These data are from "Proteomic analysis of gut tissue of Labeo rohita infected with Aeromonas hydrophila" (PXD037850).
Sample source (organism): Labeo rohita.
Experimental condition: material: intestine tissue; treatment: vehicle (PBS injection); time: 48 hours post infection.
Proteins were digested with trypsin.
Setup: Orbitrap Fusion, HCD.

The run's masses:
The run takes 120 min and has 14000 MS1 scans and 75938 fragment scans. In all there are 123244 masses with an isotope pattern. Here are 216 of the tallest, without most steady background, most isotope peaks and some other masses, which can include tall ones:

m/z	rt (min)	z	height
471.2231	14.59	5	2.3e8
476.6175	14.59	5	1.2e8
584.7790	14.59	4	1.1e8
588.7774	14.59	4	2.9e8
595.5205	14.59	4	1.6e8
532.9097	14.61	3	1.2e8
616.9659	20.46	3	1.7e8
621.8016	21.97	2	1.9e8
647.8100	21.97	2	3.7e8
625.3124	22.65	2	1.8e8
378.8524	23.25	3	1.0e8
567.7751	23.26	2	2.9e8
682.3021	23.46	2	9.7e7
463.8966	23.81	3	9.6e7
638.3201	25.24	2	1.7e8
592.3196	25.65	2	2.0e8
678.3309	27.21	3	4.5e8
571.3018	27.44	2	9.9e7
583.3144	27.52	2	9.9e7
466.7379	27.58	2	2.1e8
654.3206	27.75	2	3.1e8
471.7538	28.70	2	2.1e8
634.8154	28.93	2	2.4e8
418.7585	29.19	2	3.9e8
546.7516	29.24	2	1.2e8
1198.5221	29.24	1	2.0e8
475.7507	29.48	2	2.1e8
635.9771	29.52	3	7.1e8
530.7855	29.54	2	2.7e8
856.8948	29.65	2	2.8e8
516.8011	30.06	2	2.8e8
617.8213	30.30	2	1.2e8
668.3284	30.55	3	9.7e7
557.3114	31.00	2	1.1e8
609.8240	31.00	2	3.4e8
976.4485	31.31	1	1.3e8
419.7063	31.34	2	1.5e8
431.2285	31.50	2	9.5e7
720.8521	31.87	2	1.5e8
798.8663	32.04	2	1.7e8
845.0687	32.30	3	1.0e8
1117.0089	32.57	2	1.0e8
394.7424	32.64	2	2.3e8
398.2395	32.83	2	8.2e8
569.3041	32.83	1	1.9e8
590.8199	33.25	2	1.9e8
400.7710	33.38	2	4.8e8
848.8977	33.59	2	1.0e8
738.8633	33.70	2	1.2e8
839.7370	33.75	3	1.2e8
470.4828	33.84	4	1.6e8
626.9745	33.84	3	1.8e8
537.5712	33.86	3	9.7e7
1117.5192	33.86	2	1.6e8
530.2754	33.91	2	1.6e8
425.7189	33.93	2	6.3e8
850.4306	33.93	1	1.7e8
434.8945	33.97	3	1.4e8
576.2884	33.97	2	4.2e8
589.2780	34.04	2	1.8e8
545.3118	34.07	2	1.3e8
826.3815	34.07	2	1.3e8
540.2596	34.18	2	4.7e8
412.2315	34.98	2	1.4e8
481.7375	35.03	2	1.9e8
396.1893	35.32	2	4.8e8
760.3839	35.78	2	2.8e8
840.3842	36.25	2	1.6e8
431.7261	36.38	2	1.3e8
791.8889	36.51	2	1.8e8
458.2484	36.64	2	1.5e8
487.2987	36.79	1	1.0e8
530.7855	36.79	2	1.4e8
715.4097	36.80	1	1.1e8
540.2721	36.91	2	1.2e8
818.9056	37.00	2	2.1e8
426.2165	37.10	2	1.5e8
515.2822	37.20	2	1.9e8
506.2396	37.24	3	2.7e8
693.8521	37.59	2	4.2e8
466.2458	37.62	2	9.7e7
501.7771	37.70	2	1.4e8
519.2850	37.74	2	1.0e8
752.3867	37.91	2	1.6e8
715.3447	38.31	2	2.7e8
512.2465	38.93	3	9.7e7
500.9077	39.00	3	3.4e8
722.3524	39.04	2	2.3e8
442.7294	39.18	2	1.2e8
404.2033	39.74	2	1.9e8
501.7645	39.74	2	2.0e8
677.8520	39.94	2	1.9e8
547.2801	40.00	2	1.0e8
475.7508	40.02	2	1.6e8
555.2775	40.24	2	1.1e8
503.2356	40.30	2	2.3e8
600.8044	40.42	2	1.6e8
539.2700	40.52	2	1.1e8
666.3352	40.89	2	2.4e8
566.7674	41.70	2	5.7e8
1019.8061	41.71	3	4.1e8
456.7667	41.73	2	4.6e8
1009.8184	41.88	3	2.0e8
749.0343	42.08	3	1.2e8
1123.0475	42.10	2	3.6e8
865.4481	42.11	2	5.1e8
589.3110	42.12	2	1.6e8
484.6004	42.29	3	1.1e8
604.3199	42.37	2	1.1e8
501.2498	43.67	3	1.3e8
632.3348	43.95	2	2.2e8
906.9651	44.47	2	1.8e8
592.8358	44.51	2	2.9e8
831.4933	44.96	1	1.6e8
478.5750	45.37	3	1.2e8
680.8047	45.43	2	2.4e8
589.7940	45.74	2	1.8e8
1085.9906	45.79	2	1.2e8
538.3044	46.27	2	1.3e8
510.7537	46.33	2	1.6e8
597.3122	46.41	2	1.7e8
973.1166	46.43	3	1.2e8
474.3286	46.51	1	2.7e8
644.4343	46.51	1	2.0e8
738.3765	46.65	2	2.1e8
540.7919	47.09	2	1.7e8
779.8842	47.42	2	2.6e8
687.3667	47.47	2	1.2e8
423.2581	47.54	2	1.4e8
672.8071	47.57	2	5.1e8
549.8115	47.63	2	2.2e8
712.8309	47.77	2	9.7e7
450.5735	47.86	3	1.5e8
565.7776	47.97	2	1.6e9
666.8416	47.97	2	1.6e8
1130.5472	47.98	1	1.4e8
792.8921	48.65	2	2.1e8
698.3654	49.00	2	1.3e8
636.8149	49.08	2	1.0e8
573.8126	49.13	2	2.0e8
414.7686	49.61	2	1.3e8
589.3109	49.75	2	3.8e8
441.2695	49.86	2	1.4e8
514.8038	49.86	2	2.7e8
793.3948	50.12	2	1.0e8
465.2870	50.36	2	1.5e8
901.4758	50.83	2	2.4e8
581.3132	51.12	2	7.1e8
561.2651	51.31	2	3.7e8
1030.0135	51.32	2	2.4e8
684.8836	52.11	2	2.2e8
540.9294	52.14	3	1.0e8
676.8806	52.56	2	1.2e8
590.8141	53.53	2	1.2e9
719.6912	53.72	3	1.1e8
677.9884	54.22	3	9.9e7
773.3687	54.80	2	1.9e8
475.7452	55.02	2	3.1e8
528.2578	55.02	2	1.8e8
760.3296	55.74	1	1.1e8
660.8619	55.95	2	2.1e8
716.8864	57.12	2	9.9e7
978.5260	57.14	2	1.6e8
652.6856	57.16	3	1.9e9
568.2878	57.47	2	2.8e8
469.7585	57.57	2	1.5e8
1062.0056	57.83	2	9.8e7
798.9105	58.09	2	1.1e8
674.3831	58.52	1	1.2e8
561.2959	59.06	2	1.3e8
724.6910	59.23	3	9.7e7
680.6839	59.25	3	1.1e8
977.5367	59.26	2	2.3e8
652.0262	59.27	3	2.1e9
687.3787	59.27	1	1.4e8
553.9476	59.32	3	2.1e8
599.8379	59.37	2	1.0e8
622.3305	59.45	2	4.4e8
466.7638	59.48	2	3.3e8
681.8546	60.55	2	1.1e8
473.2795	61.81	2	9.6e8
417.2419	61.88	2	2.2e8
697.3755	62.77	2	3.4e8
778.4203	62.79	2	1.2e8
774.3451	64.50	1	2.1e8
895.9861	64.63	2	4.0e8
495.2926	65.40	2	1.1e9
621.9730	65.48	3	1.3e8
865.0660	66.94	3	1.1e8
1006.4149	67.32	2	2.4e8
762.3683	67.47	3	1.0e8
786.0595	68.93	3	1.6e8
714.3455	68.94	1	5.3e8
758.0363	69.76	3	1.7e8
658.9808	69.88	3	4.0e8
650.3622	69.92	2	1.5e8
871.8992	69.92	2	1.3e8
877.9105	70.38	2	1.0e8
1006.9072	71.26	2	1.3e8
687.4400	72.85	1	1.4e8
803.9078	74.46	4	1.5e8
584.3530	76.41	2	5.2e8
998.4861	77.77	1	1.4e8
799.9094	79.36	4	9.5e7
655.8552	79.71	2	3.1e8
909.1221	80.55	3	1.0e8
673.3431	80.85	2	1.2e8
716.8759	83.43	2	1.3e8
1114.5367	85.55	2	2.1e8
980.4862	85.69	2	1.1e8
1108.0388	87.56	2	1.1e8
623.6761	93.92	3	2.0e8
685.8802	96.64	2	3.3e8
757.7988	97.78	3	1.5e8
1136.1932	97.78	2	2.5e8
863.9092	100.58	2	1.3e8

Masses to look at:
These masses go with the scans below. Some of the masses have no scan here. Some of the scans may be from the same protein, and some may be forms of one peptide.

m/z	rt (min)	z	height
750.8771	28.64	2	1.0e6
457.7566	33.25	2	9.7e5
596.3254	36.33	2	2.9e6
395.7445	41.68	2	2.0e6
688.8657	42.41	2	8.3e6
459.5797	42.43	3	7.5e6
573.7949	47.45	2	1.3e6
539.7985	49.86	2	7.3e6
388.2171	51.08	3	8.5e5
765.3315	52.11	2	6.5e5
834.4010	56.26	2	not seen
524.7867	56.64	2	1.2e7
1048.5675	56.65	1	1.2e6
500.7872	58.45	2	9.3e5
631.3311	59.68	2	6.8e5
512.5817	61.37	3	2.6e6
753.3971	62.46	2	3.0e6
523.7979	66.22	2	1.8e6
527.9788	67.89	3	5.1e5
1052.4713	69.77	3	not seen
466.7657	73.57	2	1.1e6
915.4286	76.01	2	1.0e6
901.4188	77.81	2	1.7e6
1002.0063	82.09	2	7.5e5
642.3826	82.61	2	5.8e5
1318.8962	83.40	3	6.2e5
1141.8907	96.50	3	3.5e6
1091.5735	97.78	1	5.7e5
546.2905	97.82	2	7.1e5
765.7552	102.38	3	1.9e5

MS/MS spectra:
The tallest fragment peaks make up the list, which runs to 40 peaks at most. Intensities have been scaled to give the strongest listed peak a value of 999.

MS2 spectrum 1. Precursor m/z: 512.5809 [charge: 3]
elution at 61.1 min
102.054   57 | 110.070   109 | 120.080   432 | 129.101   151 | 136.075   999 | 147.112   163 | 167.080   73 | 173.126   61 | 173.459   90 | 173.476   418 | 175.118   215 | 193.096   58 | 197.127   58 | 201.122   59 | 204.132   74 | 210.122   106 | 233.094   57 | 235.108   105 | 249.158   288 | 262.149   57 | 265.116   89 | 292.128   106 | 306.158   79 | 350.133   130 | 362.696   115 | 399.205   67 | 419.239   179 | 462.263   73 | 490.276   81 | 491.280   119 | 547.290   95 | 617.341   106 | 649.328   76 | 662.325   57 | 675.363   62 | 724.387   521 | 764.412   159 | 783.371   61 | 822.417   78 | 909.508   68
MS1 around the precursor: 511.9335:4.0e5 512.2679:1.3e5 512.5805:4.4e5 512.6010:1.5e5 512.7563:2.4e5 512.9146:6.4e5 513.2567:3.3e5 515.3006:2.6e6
Peak labels: 120.08 (imm F), 175.12 (y1), 419.24 (y3), 110.07 (imm H), 210.12 (y3(2+)), 547.29 (y5), 490.28 (y4), 662.33 (y6)
Ranked matches: {"ADSTHFTLDGAPFR via the M+1 peak": "moderate"}
Source protein: Beta-galactosidase (H4Q32_014263, A0ABQ8LTD1), if the peptide is right

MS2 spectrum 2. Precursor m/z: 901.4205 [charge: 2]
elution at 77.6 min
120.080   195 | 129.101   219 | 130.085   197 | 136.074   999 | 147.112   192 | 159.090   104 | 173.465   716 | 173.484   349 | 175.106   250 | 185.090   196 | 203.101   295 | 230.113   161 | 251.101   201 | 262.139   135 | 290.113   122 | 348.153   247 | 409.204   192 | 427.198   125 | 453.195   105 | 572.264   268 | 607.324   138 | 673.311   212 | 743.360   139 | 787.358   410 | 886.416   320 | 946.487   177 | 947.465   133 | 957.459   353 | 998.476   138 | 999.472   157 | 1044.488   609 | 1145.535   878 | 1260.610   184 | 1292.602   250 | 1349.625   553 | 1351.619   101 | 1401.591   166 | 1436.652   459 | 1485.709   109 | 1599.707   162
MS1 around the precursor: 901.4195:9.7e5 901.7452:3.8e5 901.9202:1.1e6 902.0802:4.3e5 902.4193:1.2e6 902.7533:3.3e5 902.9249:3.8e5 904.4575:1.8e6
Peak labels: 136.07 (imm Y), 1145.54 (y10), 1044.49 (y9), 1349.63 (y12), 1436.65 (y13), 787.36 (y6), 957.46 (y8), 886.42 (y7), 203.10 (b2), 572.26 (y4), 175.11 (a2), 1292.60 (y11), 348.15 (b3-18), 129.10 (y1-18), 673.31 (y5), 251.10 (int. YS), 130.09 (y1-17), 185.09 (b2-18), 120.08 (imm F), 147.11 (y1), 409.20 (y3), 1599.71 (y14), 262.14 (y2), 453.20 (b4)
Ranked matches: {"TTYSGFTSAVNTYFDK": "very strong"}
Source protein: Beta-galactosidase (H4Q32_014263, A0ABQ8LTD1)

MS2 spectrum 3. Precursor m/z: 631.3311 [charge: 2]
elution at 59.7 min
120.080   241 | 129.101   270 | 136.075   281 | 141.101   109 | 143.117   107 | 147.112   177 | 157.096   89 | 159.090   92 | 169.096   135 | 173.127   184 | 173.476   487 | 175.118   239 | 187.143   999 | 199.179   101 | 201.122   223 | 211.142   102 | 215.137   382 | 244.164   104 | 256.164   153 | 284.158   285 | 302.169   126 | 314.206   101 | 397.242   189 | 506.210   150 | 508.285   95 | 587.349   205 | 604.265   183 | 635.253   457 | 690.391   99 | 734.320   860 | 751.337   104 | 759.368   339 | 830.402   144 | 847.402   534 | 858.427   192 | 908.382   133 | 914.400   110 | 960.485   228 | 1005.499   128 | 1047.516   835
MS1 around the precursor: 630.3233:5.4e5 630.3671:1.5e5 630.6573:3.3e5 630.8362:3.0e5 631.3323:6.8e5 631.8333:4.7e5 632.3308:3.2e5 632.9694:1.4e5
Peak labels: 187.14 (a2), 734.32 (y6), 1047.52 (y9), 847.40 (y7), 635.25 (y5), 215.14 (b2), 284.16 (b3-18), 175.12 (y1), 960.49 (y8), 201.12 (int. LS), 397.24 (b4-18), 173.13 (int. LS-28), 506.21 (y4), 302.17 (b3), 314.21 (int. LSL)
Ranked matches: {"TLSLLVENC[Carbamidomethyl]GR": "very strong"}
Source protein: Beta-galactosidase (H4Q32_014263, A0ABQ8LTD1)

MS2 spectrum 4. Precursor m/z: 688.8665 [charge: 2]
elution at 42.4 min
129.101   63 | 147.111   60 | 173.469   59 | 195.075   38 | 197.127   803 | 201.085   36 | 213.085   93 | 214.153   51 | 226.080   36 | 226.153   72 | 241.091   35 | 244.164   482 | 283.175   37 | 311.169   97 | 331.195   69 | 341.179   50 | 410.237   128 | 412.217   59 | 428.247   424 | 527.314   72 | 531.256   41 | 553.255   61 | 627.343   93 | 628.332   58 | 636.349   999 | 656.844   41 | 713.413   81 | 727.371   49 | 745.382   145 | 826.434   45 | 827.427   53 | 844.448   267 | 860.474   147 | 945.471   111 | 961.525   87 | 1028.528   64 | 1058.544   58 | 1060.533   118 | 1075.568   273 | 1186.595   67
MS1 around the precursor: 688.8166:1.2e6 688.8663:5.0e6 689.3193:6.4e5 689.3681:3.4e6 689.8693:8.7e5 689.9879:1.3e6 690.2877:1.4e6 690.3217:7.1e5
Peak labels: 244.16 (y2), 428.25 (b4), 410.24 (b4-18), 226.15 (y2-18), 527.31 (b5), 331.20 (b3), 129.10 (y1-18), 147.11 (y1), 341.18 (y3-18)
Ranked matches: {"KTTPVTMKMDPK": "strong"}
Source protein: 1-phosphatidylinositol 4,5-bisphosphate phosphodiesterase (ROHU_035944, A0A498NTK9)

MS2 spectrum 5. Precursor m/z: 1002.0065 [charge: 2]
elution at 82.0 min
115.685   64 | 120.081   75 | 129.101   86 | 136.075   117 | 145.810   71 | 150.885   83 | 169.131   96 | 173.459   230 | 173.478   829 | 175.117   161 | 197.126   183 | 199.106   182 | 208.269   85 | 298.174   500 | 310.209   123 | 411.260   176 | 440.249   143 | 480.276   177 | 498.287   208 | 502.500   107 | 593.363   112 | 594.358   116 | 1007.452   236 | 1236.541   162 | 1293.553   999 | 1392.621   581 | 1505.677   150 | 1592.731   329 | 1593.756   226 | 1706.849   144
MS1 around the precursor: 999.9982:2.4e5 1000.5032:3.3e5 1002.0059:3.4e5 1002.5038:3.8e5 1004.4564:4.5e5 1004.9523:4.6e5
Peak labels: 1293.55 (y11), 1392.62 (y12), 298.17 (b3), 1592.73 (y14), 498.29 (b5), 197.13 (int. PV), 199.11 (b2), 480.28 (b5-18), 411.26 (b4), 1236.54 (y10), 175.12 (y1), 310.21 (int. PVI), 593.36 (b6-18), 169.13 (int. PV-28)
Ranked matches: {"TPVISLVGNDAC[Carbamidomethyl]WSQISR": "strong"}
Source protein: Beta-galactosidase (H4Q32_014263, A0ABQ8LTD1)

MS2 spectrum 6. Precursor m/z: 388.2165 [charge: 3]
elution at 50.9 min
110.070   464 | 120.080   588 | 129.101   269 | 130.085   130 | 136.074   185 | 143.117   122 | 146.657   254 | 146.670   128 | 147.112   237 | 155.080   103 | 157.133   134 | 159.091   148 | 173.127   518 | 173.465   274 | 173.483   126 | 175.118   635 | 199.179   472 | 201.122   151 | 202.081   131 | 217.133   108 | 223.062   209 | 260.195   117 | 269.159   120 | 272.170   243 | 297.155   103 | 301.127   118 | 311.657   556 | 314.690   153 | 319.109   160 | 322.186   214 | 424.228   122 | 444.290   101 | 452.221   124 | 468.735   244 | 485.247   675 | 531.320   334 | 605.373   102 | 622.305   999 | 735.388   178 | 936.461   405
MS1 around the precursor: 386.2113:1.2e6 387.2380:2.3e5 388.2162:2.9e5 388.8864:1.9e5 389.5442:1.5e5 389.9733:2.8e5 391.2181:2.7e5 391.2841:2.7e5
Peak labels: 622.31 (y4), 485.25 (y3), 175.12 (y1), 120.08 (imm F), 311.66 (y4(2+)), 173.13 (int. SI-28), 199.18 (a2), 110.07 (imm H), 936.46 (y8), 468.74 (y8(2+)), 322.19 (y2), 136.07 (imm Y), 735.39 (y5), 201.12 (int. SI), 202.08 (int. GGS), 301.13 (int. HY)
Ranked matches: {"ILGGSIHYFR": "very strong"}
Source protein: Beta-galactosidase (H4Q32_014263, A0ABQ8LTD1)

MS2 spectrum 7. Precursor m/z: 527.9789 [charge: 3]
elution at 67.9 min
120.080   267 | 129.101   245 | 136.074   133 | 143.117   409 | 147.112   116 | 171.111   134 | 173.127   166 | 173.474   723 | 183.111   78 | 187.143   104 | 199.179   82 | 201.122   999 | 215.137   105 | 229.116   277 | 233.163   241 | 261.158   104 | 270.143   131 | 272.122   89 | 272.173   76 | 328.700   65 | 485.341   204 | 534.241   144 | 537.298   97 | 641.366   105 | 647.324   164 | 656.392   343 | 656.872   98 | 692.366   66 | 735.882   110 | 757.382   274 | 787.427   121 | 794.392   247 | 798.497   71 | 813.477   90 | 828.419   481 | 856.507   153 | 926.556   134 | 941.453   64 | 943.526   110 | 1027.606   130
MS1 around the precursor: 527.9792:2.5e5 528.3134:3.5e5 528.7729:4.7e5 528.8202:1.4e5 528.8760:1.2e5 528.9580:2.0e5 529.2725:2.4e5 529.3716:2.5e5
Peak labels: 143.12 (a2), 129.10 (y1-18), 485.34 (y4), 171.11 (b2), 926.56 (y8), 1027.61 (y9), 147.11 (y1), 656.87 (y12(2+)), 537.30 (b6-18), 813.48 (y7)
Ranked matches: {"GLVGDITLDNVPLKK": "very strong"}
Source protein: Beta-galactosidase (H4Q32_014263, A0ABQ8LTD1)

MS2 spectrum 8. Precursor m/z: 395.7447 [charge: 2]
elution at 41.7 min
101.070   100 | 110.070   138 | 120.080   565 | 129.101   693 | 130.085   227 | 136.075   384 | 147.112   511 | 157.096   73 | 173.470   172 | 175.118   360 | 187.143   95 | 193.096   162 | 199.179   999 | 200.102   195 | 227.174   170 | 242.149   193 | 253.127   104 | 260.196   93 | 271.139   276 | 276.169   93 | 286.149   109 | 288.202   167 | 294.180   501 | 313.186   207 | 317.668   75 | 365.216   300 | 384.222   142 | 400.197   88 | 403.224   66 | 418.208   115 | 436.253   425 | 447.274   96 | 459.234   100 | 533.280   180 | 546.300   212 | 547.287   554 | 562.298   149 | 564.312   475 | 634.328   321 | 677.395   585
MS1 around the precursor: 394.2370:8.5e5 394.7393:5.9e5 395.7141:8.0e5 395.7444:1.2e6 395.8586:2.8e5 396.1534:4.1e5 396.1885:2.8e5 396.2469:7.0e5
Peak labels: 199.18 (a2), 129.10 (y1-18), 677.40 (y6), 120.08 (imm F), 547.29 (y5-17), 147.11 (y1), 294.18 (y2), 564.31 (y5), 436.25 (y4), 365.22 (y3), 271.14 (int. QAA), 130.09 (y1-17), 313.19 (int. LQA), 200.10 (int. QA), 242.15 (int. LQ), 227.17 (b2), 384.22 (int. LQAA), 418.21 (int. QAAF), 101.07 (imm Q), 276.17 (y2-18)
Ranked matches: {"ILQAAFK": "very strong"}
Source protein: Microtubule-associated protein RP/EB family member 1 (ROHU_030175, A0A498LS37)

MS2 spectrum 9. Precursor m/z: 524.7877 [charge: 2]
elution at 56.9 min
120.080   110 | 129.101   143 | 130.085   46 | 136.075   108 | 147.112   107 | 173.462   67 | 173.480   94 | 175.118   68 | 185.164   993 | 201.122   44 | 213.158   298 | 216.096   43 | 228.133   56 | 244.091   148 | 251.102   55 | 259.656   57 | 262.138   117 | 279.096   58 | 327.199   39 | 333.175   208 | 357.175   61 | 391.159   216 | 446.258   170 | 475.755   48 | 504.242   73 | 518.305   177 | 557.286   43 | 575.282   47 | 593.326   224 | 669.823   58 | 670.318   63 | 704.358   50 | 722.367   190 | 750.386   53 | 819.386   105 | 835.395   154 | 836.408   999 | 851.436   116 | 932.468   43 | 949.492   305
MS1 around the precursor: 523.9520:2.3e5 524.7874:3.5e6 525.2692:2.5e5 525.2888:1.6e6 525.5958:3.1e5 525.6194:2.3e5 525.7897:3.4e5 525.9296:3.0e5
Peak labels: 836.41 (y7), 185.16 (a2), 949.49 (y8), 213.16 (b2), 593.33 (y5), 391.16 (int. NEF), 333.18 (y3), 722.37 (y6), 446.26 (y4), 244.09 (int. NE), 129.10 (y1-18), 262.14 (y2), 120.08 (imm F), 147.11 (y1), 819.39 (y7-17), 504.24 (int. LNEF), 357.18 (int. LNE), 228.13 (int. LN), 704.36 (y6-18), 130.09 (y1-17), 216.10 (int. NE-28), 932.47 (y8-17), 327.20 (b3)
Ranked matches: {"VLNEFLADK": "very strong"}
Source protein: Elongation factor 1-beta (ROHU_015529, A0A498NP09)

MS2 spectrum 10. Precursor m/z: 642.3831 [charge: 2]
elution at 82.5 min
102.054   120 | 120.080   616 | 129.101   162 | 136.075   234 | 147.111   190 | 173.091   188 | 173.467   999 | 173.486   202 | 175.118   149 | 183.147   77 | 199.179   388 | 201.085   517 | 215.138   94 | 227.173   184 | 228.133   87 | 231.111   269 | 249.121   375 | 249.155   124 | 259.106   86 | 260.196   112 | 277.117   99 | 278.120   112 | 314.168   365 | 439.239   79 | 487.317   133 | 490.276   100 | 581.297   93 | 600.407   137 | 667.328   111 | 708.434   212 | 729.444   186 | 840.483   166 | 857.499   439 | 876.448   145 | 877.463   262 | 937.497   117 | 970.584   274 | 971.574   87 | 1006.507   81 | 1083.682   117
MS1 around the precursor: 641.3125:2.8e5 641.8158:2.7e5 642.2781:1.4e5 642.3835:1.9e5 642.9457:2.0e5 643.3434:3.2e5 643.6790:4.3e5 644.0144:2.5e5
Peak labels: 201.09 (b2), 857.50 (y7), 314.17 (b3), 970.58 (y8), 147.11 (y1), 173.09 (a2), 729.44 (y6), 840.48 (y7-17), 129.10 (y1-18), 600.41 (y5), 487.32 (y4), 102.05 (imm E), 260.20 (y2), 667.33 (b6-17)
Ranked matches: {"AELIQELNILK": "very strong"}
Source protein: Microtubule-associated protein RP/EB family member 1 (ROHU_030175, A0A498LS37)

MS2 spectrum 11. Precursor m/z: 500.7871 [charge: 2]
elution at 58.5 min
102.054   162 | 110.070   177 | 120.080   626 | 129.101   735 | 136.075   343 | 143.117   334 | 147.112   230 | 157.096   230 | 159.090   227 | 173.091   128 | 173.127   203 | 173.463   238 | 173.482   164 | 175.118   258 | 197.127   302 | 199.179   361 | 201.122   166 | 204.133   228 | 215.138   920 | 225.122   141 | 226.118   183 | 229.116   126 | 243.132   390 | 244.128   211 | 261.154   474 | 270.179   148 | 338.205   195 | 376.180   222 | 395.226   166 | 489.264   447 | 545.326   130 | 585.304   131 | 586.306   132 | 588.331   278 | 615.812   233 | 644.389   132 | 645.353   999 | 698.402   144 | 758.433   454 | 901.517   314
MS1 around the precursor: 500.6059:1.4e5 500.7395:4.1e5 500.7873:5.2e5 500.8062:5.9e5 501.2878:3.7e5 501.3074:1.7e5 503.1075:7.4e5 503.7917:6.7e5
Peak labels: 645.35 (y6), 215.14 (a2), 129.10 (y1-18), 261.15 (y2), 758.43 (y7), 489.26 (y4), 243.13 (b2), 588.33 (y5), 157.10 (int. GV), 147.11 (y1), 376.18 (y3), 244.13 (y2-17), 338.21 (b3-18), 395.23 (b4-18), 201.12 (int. LD-28), 102.05 (a1), 270.18 (int. IGV), 225.12 (b2-18), 229.12 (int. LD)
Ranked matches: {"ELIGVLDNK": "very strong"}
Source protein: Beta-galactosidase (H4Q32_014263, A0ABQ8LTD1)

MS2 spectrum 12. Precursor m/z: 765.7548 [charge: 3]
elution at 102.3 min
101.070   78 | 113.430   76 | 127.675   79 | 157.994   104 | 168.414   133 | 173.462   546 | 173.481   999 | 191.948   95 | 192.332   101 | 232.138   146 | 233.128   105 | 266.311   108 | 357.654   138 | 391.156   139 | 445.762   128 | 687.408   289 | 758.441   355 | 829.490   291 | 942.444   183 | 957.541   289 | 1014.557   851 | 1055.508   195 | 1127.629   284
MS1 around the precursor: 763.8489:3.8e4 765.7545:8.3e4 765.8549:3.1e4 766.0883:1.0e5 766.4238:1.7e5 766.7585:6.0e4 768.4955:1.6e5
Peak labels: 1014.56 (y11), 758.44 (y7), 829.49 (y8), 957.54 (y10), 687.41 (y6), 1127.63 (y12), 1055.51 (b10), 232.14 (y2), 101.07 (imm Q)
Ranked matches: {"NAQMAESPLLLIGGAAATLLQGR": "strong"}
Source protein: Beta-galactosidase (H4Q32_014263, A0ABQ8LTD1)

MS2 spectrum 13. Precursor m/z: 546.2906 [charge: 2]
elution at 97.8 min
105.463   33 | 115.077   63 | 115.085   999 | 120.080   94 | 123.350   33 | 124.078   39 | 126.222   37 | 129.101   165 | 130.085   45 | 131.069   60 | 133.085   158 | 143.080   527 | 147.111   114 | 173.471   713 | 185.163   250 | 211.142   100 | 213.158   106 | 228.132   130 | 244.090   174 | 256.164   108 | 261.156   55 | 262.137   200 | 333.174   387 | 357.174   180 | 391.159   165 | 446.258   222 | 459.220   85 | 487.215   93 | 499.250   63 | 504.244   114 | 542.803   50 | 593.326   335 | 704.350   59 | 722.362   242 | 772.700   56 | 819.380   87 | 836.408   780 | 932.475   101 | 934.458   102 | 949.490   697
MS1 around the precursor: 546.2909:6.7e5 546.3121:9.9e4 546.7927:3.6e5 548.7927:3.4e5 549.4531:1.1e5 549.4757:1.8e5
Compared with scan 9, this peptide measures about 43.01 Da heavier. Recurring here: scan 9's y1, y2, y3, y4, y5, y6, y7 and y8. Shifted by that mass: that scan's b2 to 256.16.
Peak labels: 115.09 (a1), 836.41 (y7), 949.49 (y8), 143.08 (b1), 333.17 (y3), 593.33 (y5), 722.36 (y6), 446.26 (y4), 262.14 (y2), 357.17 (int. LNE), 244.09 (int. NE), 129.10 (y1-18), 391.16 (int. NEF), 228.13 (int. LN), 504.24 (int. LNEF), 147.11 (y1), 256.16 (b2), 120.08 (imm F), 819.38 (y7-17), 499.25 (b4), 704.35 (y6-18), 261.16 (int. FL), 130.09 (y1-17)
Ranked matches: {"[Carbamyl]-VLNEFLADK": "strong"}
Source protein: Elongation factor 1-beta (ROHU_015529, A0A498NP09)

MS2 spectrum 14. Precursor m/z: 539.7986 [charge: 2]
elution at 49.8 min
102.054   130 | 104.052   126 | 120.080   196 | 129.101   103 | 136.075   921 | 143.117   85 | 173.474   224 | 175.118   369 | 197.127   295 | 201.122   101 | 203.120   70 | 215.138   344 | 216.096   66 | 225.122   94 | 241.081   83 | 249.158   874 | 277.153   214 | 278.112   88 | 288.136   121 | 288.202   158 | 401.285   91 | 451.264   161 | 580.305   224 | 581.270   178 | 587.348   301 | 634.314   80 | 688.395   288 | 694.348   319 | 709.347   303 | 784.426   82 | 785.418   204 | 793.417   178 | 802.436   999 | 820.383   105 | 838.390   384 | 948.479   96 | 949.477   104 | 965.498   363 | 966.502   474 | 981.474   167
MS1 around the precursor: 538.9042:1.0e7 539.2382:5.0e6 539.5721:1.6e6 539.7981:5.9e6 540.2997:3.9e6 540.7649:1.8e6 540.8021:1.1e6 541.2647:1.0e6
Peak labels: 802.44 (y7), 136.08 (imm Y), 249.16 (a2), 175.12 (y1), 965.50 (y8), 587.35 (y5), 688.40 (y6), 277.15 (b2), 785.42 (y7-17), 288.20 (y2), 102.05 (imm E), 949.48 (y8-17 isotope), 948.48 (y8-17), 401.29 (y3), 278.11 (int. YN), 784.43 (y7-18), 216.10 (int. NT)
Ranked matches: {"IYNTGEILR": "very strong"}
Source protein: Mucin-2-like protein (ROHU_000990, A0A498P3U5)
Further peaks fit a co-eluting peptide: ELEEEYLR/2 at m/z 540.76, with 451.26 (y3), 580.31 (y4), 709.35 (y5), 838.39 (y6)

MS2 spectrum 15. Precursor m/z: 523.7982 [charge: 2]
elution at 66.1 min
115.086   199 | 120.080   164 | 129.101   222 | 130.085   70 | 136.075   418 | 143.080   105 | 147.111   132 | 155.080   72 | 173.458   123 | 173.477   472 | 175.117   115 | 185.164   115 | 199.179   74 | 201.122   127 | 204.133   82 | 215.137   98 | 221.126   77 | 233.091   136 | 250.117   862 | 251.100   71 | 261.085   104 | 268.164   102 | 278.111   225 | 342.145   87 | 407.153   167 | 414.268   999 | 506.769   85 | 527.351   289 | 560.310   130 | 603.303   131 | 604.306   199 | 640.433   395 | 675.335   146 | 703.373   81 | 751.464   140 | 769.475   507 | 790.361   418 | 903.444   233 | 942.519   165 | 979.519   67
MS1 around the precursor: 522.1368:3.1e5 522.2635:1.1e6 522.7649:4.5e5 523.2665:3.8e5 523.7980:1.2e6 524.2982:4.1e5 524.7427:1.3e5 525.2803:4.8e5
Peak labels: 414.27 (y4), 250.12 (a2), 769.48 (y7), 136.08 (imm Y), 640.43 (y6), 527.35 (y5), 278.11 (b2), 129.10 (y1-18), 407.15 (b3), 751.46 (y7-18), 147.11 (y1), 261.09 (b2-17), 268.16 (int. LPG), 155.08 (int. PG), 130.09 (y1-17)
Ranked matches: {"NYEILPGLK": "very strong"}
Source protein: Glutathione peroxidase (ROHU_029530, A0A498LWG8)

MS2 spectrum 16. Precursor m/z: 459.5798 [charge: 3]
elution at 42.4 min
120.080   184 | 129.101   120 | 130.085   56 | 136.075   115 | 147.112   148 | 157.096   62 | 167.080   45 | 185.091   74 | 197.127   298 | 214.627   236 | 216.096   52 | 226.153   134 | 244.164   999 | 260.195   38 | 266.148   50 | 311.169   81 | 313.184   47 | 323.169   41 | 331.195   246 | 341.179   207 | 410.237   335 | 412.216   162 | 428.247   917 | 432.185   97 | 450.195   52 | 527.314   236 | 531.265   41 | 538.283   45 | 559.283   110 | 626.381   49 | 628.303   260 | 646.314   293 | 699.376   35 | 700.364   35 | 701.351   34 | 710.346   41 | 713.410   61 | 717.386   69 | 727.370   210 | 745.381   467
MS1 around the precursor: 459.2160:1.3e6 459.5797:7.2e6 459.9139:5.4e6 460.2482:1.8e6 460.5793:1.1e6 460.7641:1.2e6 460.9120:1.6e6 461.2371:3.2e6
Same neutral mass as scan 4, in a different charge state and at about the same time. Recurring here: that scan's b3, b4, b5, y1 and y2.
Peak labels: 244.16 (y2), 428.25 (b4), 410.24 (b4-18), 197.13 (int. PV), 331.20 (b3), 214.63 (b4(2+)), 527.31 (b5), 341.18 (y3-18), 147.11 (y1), 226.15 (y2-18), 129.10 (y1-18), 157.10 (b3-18(2+)), 130.09 (y1-17), 313.18 (b3-18)
Ranked matches: {"KTTPVTMKMDPK": "strong"}
Source protein: 1-phosphatidylinositol 4,5-bisphosphate phosphodiesterase (ROHU_035944, A0A498NTK9)

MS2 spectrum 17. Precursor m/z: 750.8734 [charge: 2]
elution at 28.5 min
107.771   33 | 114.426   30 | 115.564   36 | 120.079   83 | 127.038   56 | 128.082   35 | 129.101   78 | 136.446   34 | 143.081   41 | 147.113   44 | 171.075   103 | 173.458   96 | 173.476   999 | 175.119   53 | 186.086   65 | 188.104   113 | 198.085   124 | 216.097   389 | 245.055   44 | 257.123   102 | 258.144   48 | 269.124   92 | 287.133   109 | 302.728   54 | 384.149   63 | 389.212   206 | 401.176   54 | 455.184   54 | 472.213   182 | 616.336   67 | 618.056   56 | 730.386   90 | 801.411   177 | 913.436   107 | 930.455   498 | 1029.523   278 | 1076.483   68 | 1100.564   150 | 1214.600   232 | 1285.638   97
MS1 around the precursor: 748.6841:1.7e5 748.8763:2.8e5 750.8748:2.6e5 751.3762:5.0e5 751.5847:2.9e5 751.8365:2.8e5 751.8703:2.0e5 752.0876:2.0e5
Peak labels: 930.46 (y8), 216.10 (b2), 1029.52 (y9), 1214.60 (y11), 389.21 (y3), 472.21 (b5), 801.41 (y7), 1100.56 (y10), 198.09 (b2-18), 188.10 (a2), 287.13 (b3), 913.44 (y8-17), 257.12 (int. ANA), 1285.64 (y12), 269.12 (b3-18), 730.39 (y6), 129.10 (y1-18), 616.34 (y5), 186.09 (int. AN), 384.15 (b4-17), 401.18 (b4), 455.18 (b5-17), 258.14 (y2-17), 147.11 (y1)
Ranked matches: {"NTANAVEANNINQK": "very strong"}
Source protein: Microtubule-associated protein RP/EB family member 1 (ROHU_030175, A0A498LS37)

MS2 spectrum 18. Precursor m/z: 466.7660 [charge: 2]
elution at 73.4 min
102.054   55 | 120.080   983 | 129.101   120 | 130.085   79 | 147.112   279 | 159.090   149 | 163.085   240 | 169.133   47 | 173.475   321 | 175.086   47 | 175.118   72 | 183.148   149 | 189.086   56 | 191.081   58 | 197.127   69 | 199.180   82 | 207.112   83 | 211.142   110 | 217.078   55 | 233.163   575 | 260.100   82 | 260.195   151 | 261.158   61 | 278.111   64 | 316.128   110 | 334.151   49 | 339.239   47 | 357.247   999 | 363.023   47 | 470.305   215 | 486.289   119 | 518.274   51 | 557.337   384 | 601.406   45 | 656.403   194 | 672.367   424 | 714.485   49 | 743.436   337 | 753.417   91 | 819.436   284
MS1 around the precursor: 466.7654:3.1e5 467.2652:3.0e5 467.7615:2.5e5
Peak labels: 357.25 (y3), 120.08 (imm F), 233.16 (a2), 672.37 (y5), 819.44 (y6), 147.11 (y1), 260.20 (y2), 183.15 (int. PL-28), 159.09 (imm W), 129.10 (y1-18), 486.29 (y4), 316.13 (int. WE), 211.14 (int. PL), 130.09 (y1-17), 261.16 (b2), 102.05 (imm E), 334.15 (int. FW), 339.24 (y3-18)
Ranked matches: {"LFWEPLK": "very strong"}
Source protein: Glutathione peroxidase (ROHU_029530, A0A498LWG8)

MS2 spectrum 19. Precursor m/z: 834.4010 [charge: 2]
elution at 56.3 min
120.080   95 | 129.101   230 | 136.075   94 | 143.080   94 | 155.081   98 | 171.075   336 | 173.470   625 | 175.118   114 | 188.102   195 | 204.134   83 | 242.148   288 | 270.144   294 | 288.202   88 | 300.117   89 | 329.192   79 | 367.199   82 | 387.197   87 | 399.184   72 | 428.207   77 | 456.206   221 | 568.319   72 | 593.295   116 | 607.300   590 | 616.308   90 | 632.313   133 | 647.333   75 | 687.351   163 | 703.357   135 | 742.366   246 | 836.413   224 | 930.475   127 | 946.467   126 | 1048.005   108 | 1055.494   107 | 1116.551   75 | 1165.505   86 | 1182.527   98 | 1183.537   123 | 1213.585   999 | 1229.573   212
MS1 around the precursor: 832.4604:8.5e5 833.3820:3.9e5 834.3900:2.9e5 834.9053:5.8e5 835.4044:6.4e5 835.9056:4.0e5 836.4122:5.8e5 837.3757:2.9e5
Peak labels: 129.10 (y1-18), 1183.54 (y10 isotope), 593.30 (y5), 1182.53 (y10), 120.08 (imm F), 136.08 (imm Y), 143.08 (b2), 1165.51 (y10-17), 204.13 (y2), 367.20 (y3)
Ranked matches: {"AAETIQFAENPEYGK": "strong"}
Source protein: Beta-galactosidase (H4Q32_014263, A0ABQ8LTD1)

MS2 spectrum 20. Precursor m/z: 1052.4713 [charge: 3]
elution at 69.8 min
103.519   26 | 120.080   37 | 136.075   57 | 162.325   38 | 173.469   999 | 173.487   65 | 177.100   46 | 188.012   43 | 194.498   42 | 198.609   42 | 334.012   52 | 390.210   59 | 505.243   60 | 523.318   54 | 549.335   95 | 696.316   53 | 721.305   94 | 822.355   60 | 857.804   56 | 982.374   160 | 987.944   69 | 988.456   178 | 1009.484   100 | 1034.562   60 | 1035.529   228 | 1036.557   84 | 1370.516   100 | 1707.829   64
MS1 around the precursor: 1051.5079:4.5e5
Peak labels: 982.37 (y8), 1370.52 (y11), 721.31 (y6), 822.36 (y7), 505.24 (y4), 390.21 (y3), 136.08 (imm Y), 523.32 (b6)
Ranked matches: {"LVGGPVSGDPSQTIQGQYC[Carbamidomethyl]DIC[Carbamidomethyl]TSEDTNR via the M+1 peak": "weak", "LVGGPVSGDPSQTIQ[Deamidated]GQYC[Carbamidomethyl]DIC[Carbamidomethyl]TSEDTNR": "very weak", "LVGGPVSGDPSQ[Deamidated]TIQGQYC[Carbamidomethyl]DIC[Carbamidomethyl]TSEDTNR": "very weak", "LVGGPVSGDPSQTIQGQ[Deamidated]YC[Carbamidomethyl]DIC[Carbamidomethyl]TSEDTNR": "very weak"}
Source protein: Microtubule-associated protein RP/EB family member 1 (ROHU_030175, A0A498LS37)

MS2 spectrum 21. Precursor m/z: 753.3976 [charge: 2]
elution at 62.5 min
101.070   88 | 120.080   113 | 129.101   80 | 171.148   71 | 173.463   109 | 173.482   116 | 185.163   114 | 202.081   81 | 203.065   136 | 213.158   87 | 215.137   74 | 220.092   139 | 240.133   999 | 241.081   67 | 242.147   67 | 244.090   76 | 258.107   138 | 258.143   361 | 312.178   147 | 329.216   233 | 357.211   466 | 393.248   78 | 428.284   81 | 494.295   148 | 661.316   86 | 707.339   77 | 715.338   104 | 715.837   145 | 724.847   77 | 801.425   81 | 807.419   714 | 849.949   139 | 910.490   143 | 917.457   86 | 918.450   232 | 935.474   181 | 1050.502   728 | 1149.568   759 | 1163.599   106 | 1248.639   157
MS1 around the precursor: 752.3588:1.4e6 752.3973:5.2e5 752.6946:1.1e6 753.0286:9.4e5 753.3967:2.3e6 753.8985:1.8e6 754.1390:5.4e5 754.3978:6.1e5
Peak labels: 240.13 (b3-18), 1149.57 (y10), 1050.50 (y9), 807.42 (y7), 357.21 (b4), 258.14 (b3), 329.22 (a4), 918.45 (y8-17), 935.47 (y8), 1248.64 (y11), 494.30 (y4), 185.16 (int. LV-28), 120.08 (imm F), 101.07 (imm Q), 213.16 (int. LV), 661.32 (int. PTDTFV), 129.10 (y1-18), 393.25 (y3), 244.09 (int. DQ)
Ranked matches: {"GSLVVDQPTDTFVK": "very strong"}
Source protein: Beta-galactosidase (H4Q32_014263, A0ABQ8LTD1)

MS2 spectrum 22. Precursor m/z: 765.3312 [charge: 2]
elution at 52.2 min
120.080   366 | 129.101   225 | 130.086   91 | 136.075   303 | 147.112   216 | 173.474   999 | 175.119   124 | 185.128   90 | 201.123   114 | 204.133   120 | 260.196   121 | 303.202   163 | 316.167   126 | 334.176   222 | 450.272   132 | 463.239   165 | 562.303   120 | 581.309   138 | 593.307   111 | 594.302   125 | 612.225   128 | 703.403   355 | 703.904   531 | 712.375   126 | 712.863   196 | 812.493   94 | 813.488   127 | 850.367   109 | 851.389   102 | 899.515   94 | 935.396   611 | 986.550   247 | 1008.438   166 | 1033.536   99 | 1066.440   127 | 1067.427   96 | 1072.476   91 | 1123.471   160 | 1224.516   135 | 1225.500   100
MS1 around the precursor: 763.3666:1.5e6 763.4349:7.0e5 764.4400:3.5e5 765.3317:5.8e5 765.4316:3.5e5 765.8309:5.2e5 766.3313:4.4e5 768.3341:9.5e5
Peak labels: 120.08 (imm F), 1008.44 (y9), 1123.47 (y10), 1224.52 (y11), 175.12 (y1), 850.37 (y7)
Ranked matches: {"SAFTDGTC[Carbamidomethyl]EDLTGR": "strong"}
Source protein: Microtubule-associated protein RP/EB family member 1 (ROHU_030175, A0A498LS37)

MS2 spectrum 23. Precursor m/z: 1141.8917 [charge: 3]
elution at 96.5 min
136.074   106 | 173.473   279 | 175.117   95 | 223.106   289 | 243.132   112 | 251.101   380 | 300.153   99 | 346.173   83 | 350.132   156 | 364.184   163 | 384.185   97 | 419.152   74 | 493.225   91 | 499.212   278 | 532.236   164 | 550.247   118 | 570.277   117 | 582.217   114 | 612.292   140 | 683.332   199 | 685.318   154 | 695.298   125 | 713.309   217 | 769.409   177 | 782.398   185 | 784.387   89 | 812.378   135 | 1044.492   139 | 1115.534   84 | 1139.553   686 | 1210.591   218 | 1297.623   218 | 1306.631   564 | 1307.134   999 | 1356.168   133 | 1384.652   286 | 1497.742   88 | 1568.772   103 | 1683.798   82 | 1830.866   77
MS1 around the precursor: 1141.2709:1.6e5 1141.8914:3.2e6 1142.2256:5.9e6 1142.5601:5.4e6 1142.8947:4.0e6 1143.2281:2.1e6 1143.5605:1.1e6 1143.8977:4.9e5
Peak labels: 1307.13 (y25(2+) isotope), 1139.55 (y10), 1306.63 (y25(2+)), 251.10 (b2), 223.11 (a2), 1384.65 (y13), 499.21 (int. PSQAD), 1297.62 (y12), 1210.59 (y11), 713.31 (b6), 769.41 (y6), 532.24 (b5-18), 364.18 (b3), 350.13 (int. EGY), 685.32 (a6), 612.29 (int. PSQADI), 812.38 (b7), 1356.17 (y26(2+)), 695.30 (b6-18), 550.25 (b5), 570.28 (y10(2+)), 243.13 (int. IE), 136.07 (imm Y), 1568.77 (y15), 300.15 (int. IEG), 384.19 (int. PSQA), 175.12 (y1), 493.23 (b4), 784.39 (a7), 1497.74 (y14), 346.17 (b3-18), 1683.80 (y16), 1830.87 (y17)
Ranked matches: {"SYIEGYVPSQADIAVFDALSSAPSADLC[Carbamidomethyl]HALR": "very strong"}
Source protein: Elongation factor 1-beta (ROHU_015529, A0A498NP09)

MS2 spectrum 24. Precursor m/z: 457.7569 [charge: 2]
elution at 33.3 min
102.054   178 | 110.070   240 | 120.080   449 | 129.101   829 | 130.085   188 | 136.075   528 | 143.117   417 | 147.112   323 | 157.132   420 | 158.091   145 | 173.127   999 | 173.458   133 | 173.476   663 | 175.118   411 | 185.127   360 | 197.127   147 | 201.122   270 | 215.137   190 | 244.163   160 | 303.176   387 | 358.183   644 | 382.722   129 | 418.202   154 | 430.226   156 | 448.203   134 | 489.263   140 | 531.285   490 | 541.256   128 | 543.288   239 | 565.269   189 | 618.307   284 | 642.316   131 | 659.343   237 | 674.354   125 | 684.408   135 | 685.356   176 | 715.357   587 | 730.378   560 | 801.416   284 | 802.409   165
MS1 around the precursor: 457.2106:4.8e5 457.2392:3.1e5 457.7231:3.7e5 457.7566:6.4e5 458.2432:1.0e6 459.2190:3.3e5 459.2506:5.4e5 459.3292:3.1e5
Peak labels: 730.38 (y7), 531.29 (y5), 157.13 (a2), 175.12 (y1), 303.18 (y3), 185.13 (b2), 801.42 (y8), 659.34 (y6), 418.20 (y4), 158.09 (y1-17), 642.32 (y6-17)
Ranked matches: {"LAAQLDGAR": "very strong"}
Source protein: Microtubule-associated protein RP/EB family member 1 (ROHU_030175, A0A498LS37)

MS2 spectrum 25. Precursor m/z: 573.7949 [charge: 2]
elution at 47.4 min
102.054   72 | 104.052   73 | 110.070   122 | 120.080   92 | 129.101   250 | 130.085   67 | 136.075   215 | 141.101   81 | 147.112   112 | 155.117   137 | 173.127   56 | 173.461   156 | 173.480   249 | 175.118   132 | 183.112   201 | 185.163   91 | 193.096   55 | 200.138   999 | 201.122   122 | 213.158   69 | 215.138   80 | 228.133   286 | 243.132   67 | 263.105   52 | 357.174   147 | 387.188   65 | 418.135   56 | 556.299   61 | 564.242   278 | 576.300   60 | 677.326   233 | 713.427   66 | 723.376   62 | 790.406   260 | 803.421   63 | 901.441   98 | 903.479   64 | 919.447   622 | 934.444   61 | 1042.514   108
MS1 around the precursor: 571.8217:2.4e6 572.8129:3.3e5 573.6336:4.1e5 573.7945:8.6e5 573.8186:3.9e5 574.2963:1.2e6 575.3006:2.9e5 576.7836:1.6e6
Peak labels: 200.14 (a2), 919.45 (y7), 228.13 (b2), 564.24 (y4), 790.41 (y6), 129.10 (y1-18), 677.33 (y5), 357.17 (b3), 147.11 (y1), 901.44 (y7-18), 215.14 (int. IE-28), 102.05 (imm E), 243.13 (int. IE), 130.09 (y1-17), 387.19 (y3-17), 418.14 (int. C[Carbamidomethyl]QE)
Ranked matches: {"NIELIC[Carbamidomethyl]QEK": "very strong"}
Source protein: Microtubule-associated protein RP/EB family member 1 (ROHU_030175, A0A498LS37)

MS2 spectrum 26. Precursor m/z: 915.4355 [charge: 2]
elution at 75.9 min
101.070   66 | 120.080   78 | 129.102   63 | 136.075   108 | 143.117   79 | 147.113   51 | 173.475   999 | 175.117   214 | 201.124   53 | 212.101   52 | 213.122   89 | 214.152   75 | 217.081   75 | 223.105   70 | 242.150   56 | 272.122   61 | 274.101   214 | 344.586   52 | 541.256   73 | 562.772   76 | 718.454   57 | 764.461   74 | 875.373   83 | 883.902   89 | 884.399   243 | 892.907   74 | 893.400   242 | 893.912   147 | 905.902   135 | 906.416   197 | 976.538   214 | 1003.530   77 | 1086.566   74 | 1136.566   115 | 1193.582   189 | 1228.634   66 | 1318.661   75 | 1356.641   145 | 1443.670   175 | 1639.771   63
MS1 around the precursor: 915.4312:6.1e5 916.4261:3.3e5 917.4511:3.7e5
Peak labels: 274.10 (b3), 175.12 (y1), 976.54 (y8), 1193.58 (y10), 1443.67 (y12), 1356.64 (y11), 1136.57 (y9), 136.08 (imm Y), 217.08 (b2), 764.46 (y6)
Ranked matches: {"SEGISYGC[Carbamidomethyl]PDYLLVTR": "strong"}
Source protein: Microtubule-associated protein RP/EB family member 1 (ROHU_030175, A0A498LS37)

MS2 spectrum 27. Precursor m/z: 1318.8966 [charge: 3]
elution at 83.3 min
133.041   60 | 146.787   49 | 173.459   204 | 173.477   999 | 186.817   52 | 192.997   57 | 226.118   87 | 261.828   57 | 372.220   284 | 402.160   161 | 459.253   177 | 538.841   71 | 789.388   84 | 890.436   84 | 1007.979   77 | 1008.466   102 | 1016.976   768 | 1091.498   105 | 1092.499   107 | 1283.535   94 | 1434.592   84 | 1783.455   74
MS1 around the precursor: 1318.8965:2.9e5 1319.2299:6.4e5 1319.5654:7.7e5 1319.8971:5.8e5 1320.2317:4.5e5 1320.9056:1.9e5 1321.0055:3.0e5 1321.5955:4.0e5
Peak labels: 1016.98 (y19(2+)), 372.22 (y3), 459.25 (y4), 402.16 (b4), 1092.50 (y10 isotope), 1091.50 (y10), 1008.47 (y19-17(2+)), 1283.54 (b11), 226.12 (int. PQ), 1434.59 (y26-17(2+)), 789.39 (y7), 890.44 (y8), 1007.98 (y19-18(2+)), 133.04 (imm C(cam))
Ranked matches: {"DTNALC[Carbamidomethyl]EEHNVDGC[Carbamidomethyl]FC[Carbamidomethyl]PPGTVFDDISNTGC[Carbamidomethyl]ISPQK": "weak"}
Source protein: Mucin-2-like protein (ROHU_000990, A0A498P3U5), if the peptide is right

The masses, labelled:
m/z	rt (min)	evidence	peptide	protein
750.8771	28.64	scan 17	NTANAVEANNINQK	Microtubule-associated protein RP/EB family member 1 (A0A498LS37)
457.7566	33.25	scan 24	LAAQLDGAR	Microtubule-associated protein RP/EB family member 1 (A0A498LS37)
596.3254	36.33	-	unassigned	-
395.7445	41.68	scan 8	ILQAAFK	Microtubule-associated protein RP/EB family member 1 (A0A498LS37)
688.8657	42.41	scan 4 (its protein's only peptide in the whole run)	KTTPVTMKMDPK	1-phosphatidylinositol 4,5-bisphosphate phosphodiesterase (A0A498NTK9) (rests on one peptide)
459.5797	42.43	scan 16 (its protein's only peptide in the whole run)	KTTPVTMKMDPK	1-phosphatidylinositol 4,5-bisphosphate phosphodiesterase (A0A498NTK9) (rests on one peptide)
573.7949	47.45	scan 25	NIELIC[Carbamidomethyl]QEK	Microtubule-associated protein RP/EB family member 1 (A0A498LS37)
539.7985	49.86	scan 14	IYNTGEILR	Mucin-2-like protein (A0A498P3U5)
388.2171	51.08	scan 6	ILGGSIHYFR	Beta-galactosidase (A0ABQ8LTD1)
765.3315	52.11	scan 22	SAFTDGTC[Carbamidomethyl]EDLTGR	Microtubule-associated protein RP/EB family member 1 (A0A498LS37)
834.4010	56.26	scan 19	AAETIQFAENPEYGK	Beta-galactosidase (A0ABQ8LTD1)
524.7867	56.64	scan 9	VLNEFLADK	Elongation factor 1-beta (A0A498NP09)
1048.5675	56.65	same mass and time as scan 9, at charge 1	VLNEFLADK	Elongation factor 1-beta (A0A498NP09)
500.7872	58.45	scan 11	ELIGVLDNK	Beta-galactosidase (A0ABQ8LTD1)
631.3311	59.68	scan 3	TLSLLVENC[Carbamidomethyl]GR	Beta-galactosidase (A0ABQ8LTD1)
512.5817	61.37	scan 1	ADSTHFTLDGAPFR via the M+1 peak (uncertain)	Beta-galactosidase (A0ABQ8LTD1), if the peptide is right
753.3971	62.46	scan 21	GSLVVDQPTDTFVK	Beta-galactosidase (A0ABQ8LTD1)
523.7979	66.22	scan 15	NYEILPGLK	Glutathione peroxidase (A0A498LWG8)
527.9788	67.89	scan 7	GLVGDITLDNVPLKK	Beta-galactosidase (A0ABQ8LTD1)
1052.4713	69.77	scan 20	LVGGPVSGDPSQTIQGQYC[Carbamidomethyl]DIC[Carbamidomethyl]TSEDTNR via the M+1 peak (uncertain)	Microtubule-associated protein RP/EB family member 1 (A0A498LS37)
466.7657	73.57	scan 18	LFWEPLK	Glutathione peroxidase (A0A498LWG8)
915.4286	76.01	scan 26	SEGISYGC[Carbamidomethyl]PDYLLVTR	Microtubule-associated protein RP/EB family member 1 (A0A498LS37)
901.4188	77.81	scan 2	TTYSGFTSAVNTYFDK	Beta-galactosidase (A0ABQ8LTD1)
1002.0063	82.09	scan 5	TPVISLVGNDAC[Carbamidomethyl]WSQISR	Beta-galactosidase (A0ABQ8LTD1)
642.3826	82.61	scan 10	AELIQELNILK	Microtubule-associated protein RP/EB family member 1 (A0A498LS37)
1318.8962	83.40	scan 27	DTNALC[Carbamidomethyl]EEHNVDGC[Carbamidomethyl]FC[Carbamidomethyl]PPGTVFDDISNTGC[Carbamidomethyl]ISPQK (uncertain)	Mucin-2-like protein (A0A498P3U5), if the peptide is right
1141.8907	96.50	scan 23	SYIEGYVPSQADIAVFDALSSAPSADLC[Carbamidomethyl]HALR	Elongation factor 1-beta (A0A498NP09)
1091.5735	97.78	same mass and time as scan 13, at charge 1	[Carbamyl]-VLNEFLADK	Elongation factor 1-beta (A0A498NP09)
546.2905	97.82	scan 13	[Carbamyl]-VLNEFLADK	Elongation factor 1-beta (A0A498NP09)
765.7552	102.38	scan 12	NAQMAESPLLLIGGAAATLLQGR	Beta-galactosidase (A0ABQ8LTD1)

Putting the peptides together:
- Scans 2, 3, 5, 6, 7, 11, 12, 19 and 21: 9 peptides of Beta-galactosidase (H4Q32_014263, A0ABQ8LTD1). These scans cover residues 221-230, 297-312, 608-616, 630-640, 653-667, 683-696, 746-760, 889-911 and 1253-1270 of its 1912 residues. Scan 1 may belong here too.
- Scans 8, 10, 17, 20, 22, 24, 25 and 26: 8 peptides of Microtubule-associated protein RP/EB family member 1 (ROHU_030175, A0A498LS37). These scans cover residues 1203-1209, 1313-1323, 1342-1350, 1447-1475, 1795-1808, 3544-3557, 3607-3615 and 4248-4263 of its 4809 residues.
- Scans 9, 13 and 23: 2 peptides of Elongation factor 1-beta (ROHU_015529, A0A498NP09). These scans cover residues 14-54 of its 225 residues.
- Scans 15 and 18: 2 peptides of Glutathione peroxidase (ROHU_029530, A0A498LWG8). These scans cover residues 35-43 and 93-99 of its 147 residues.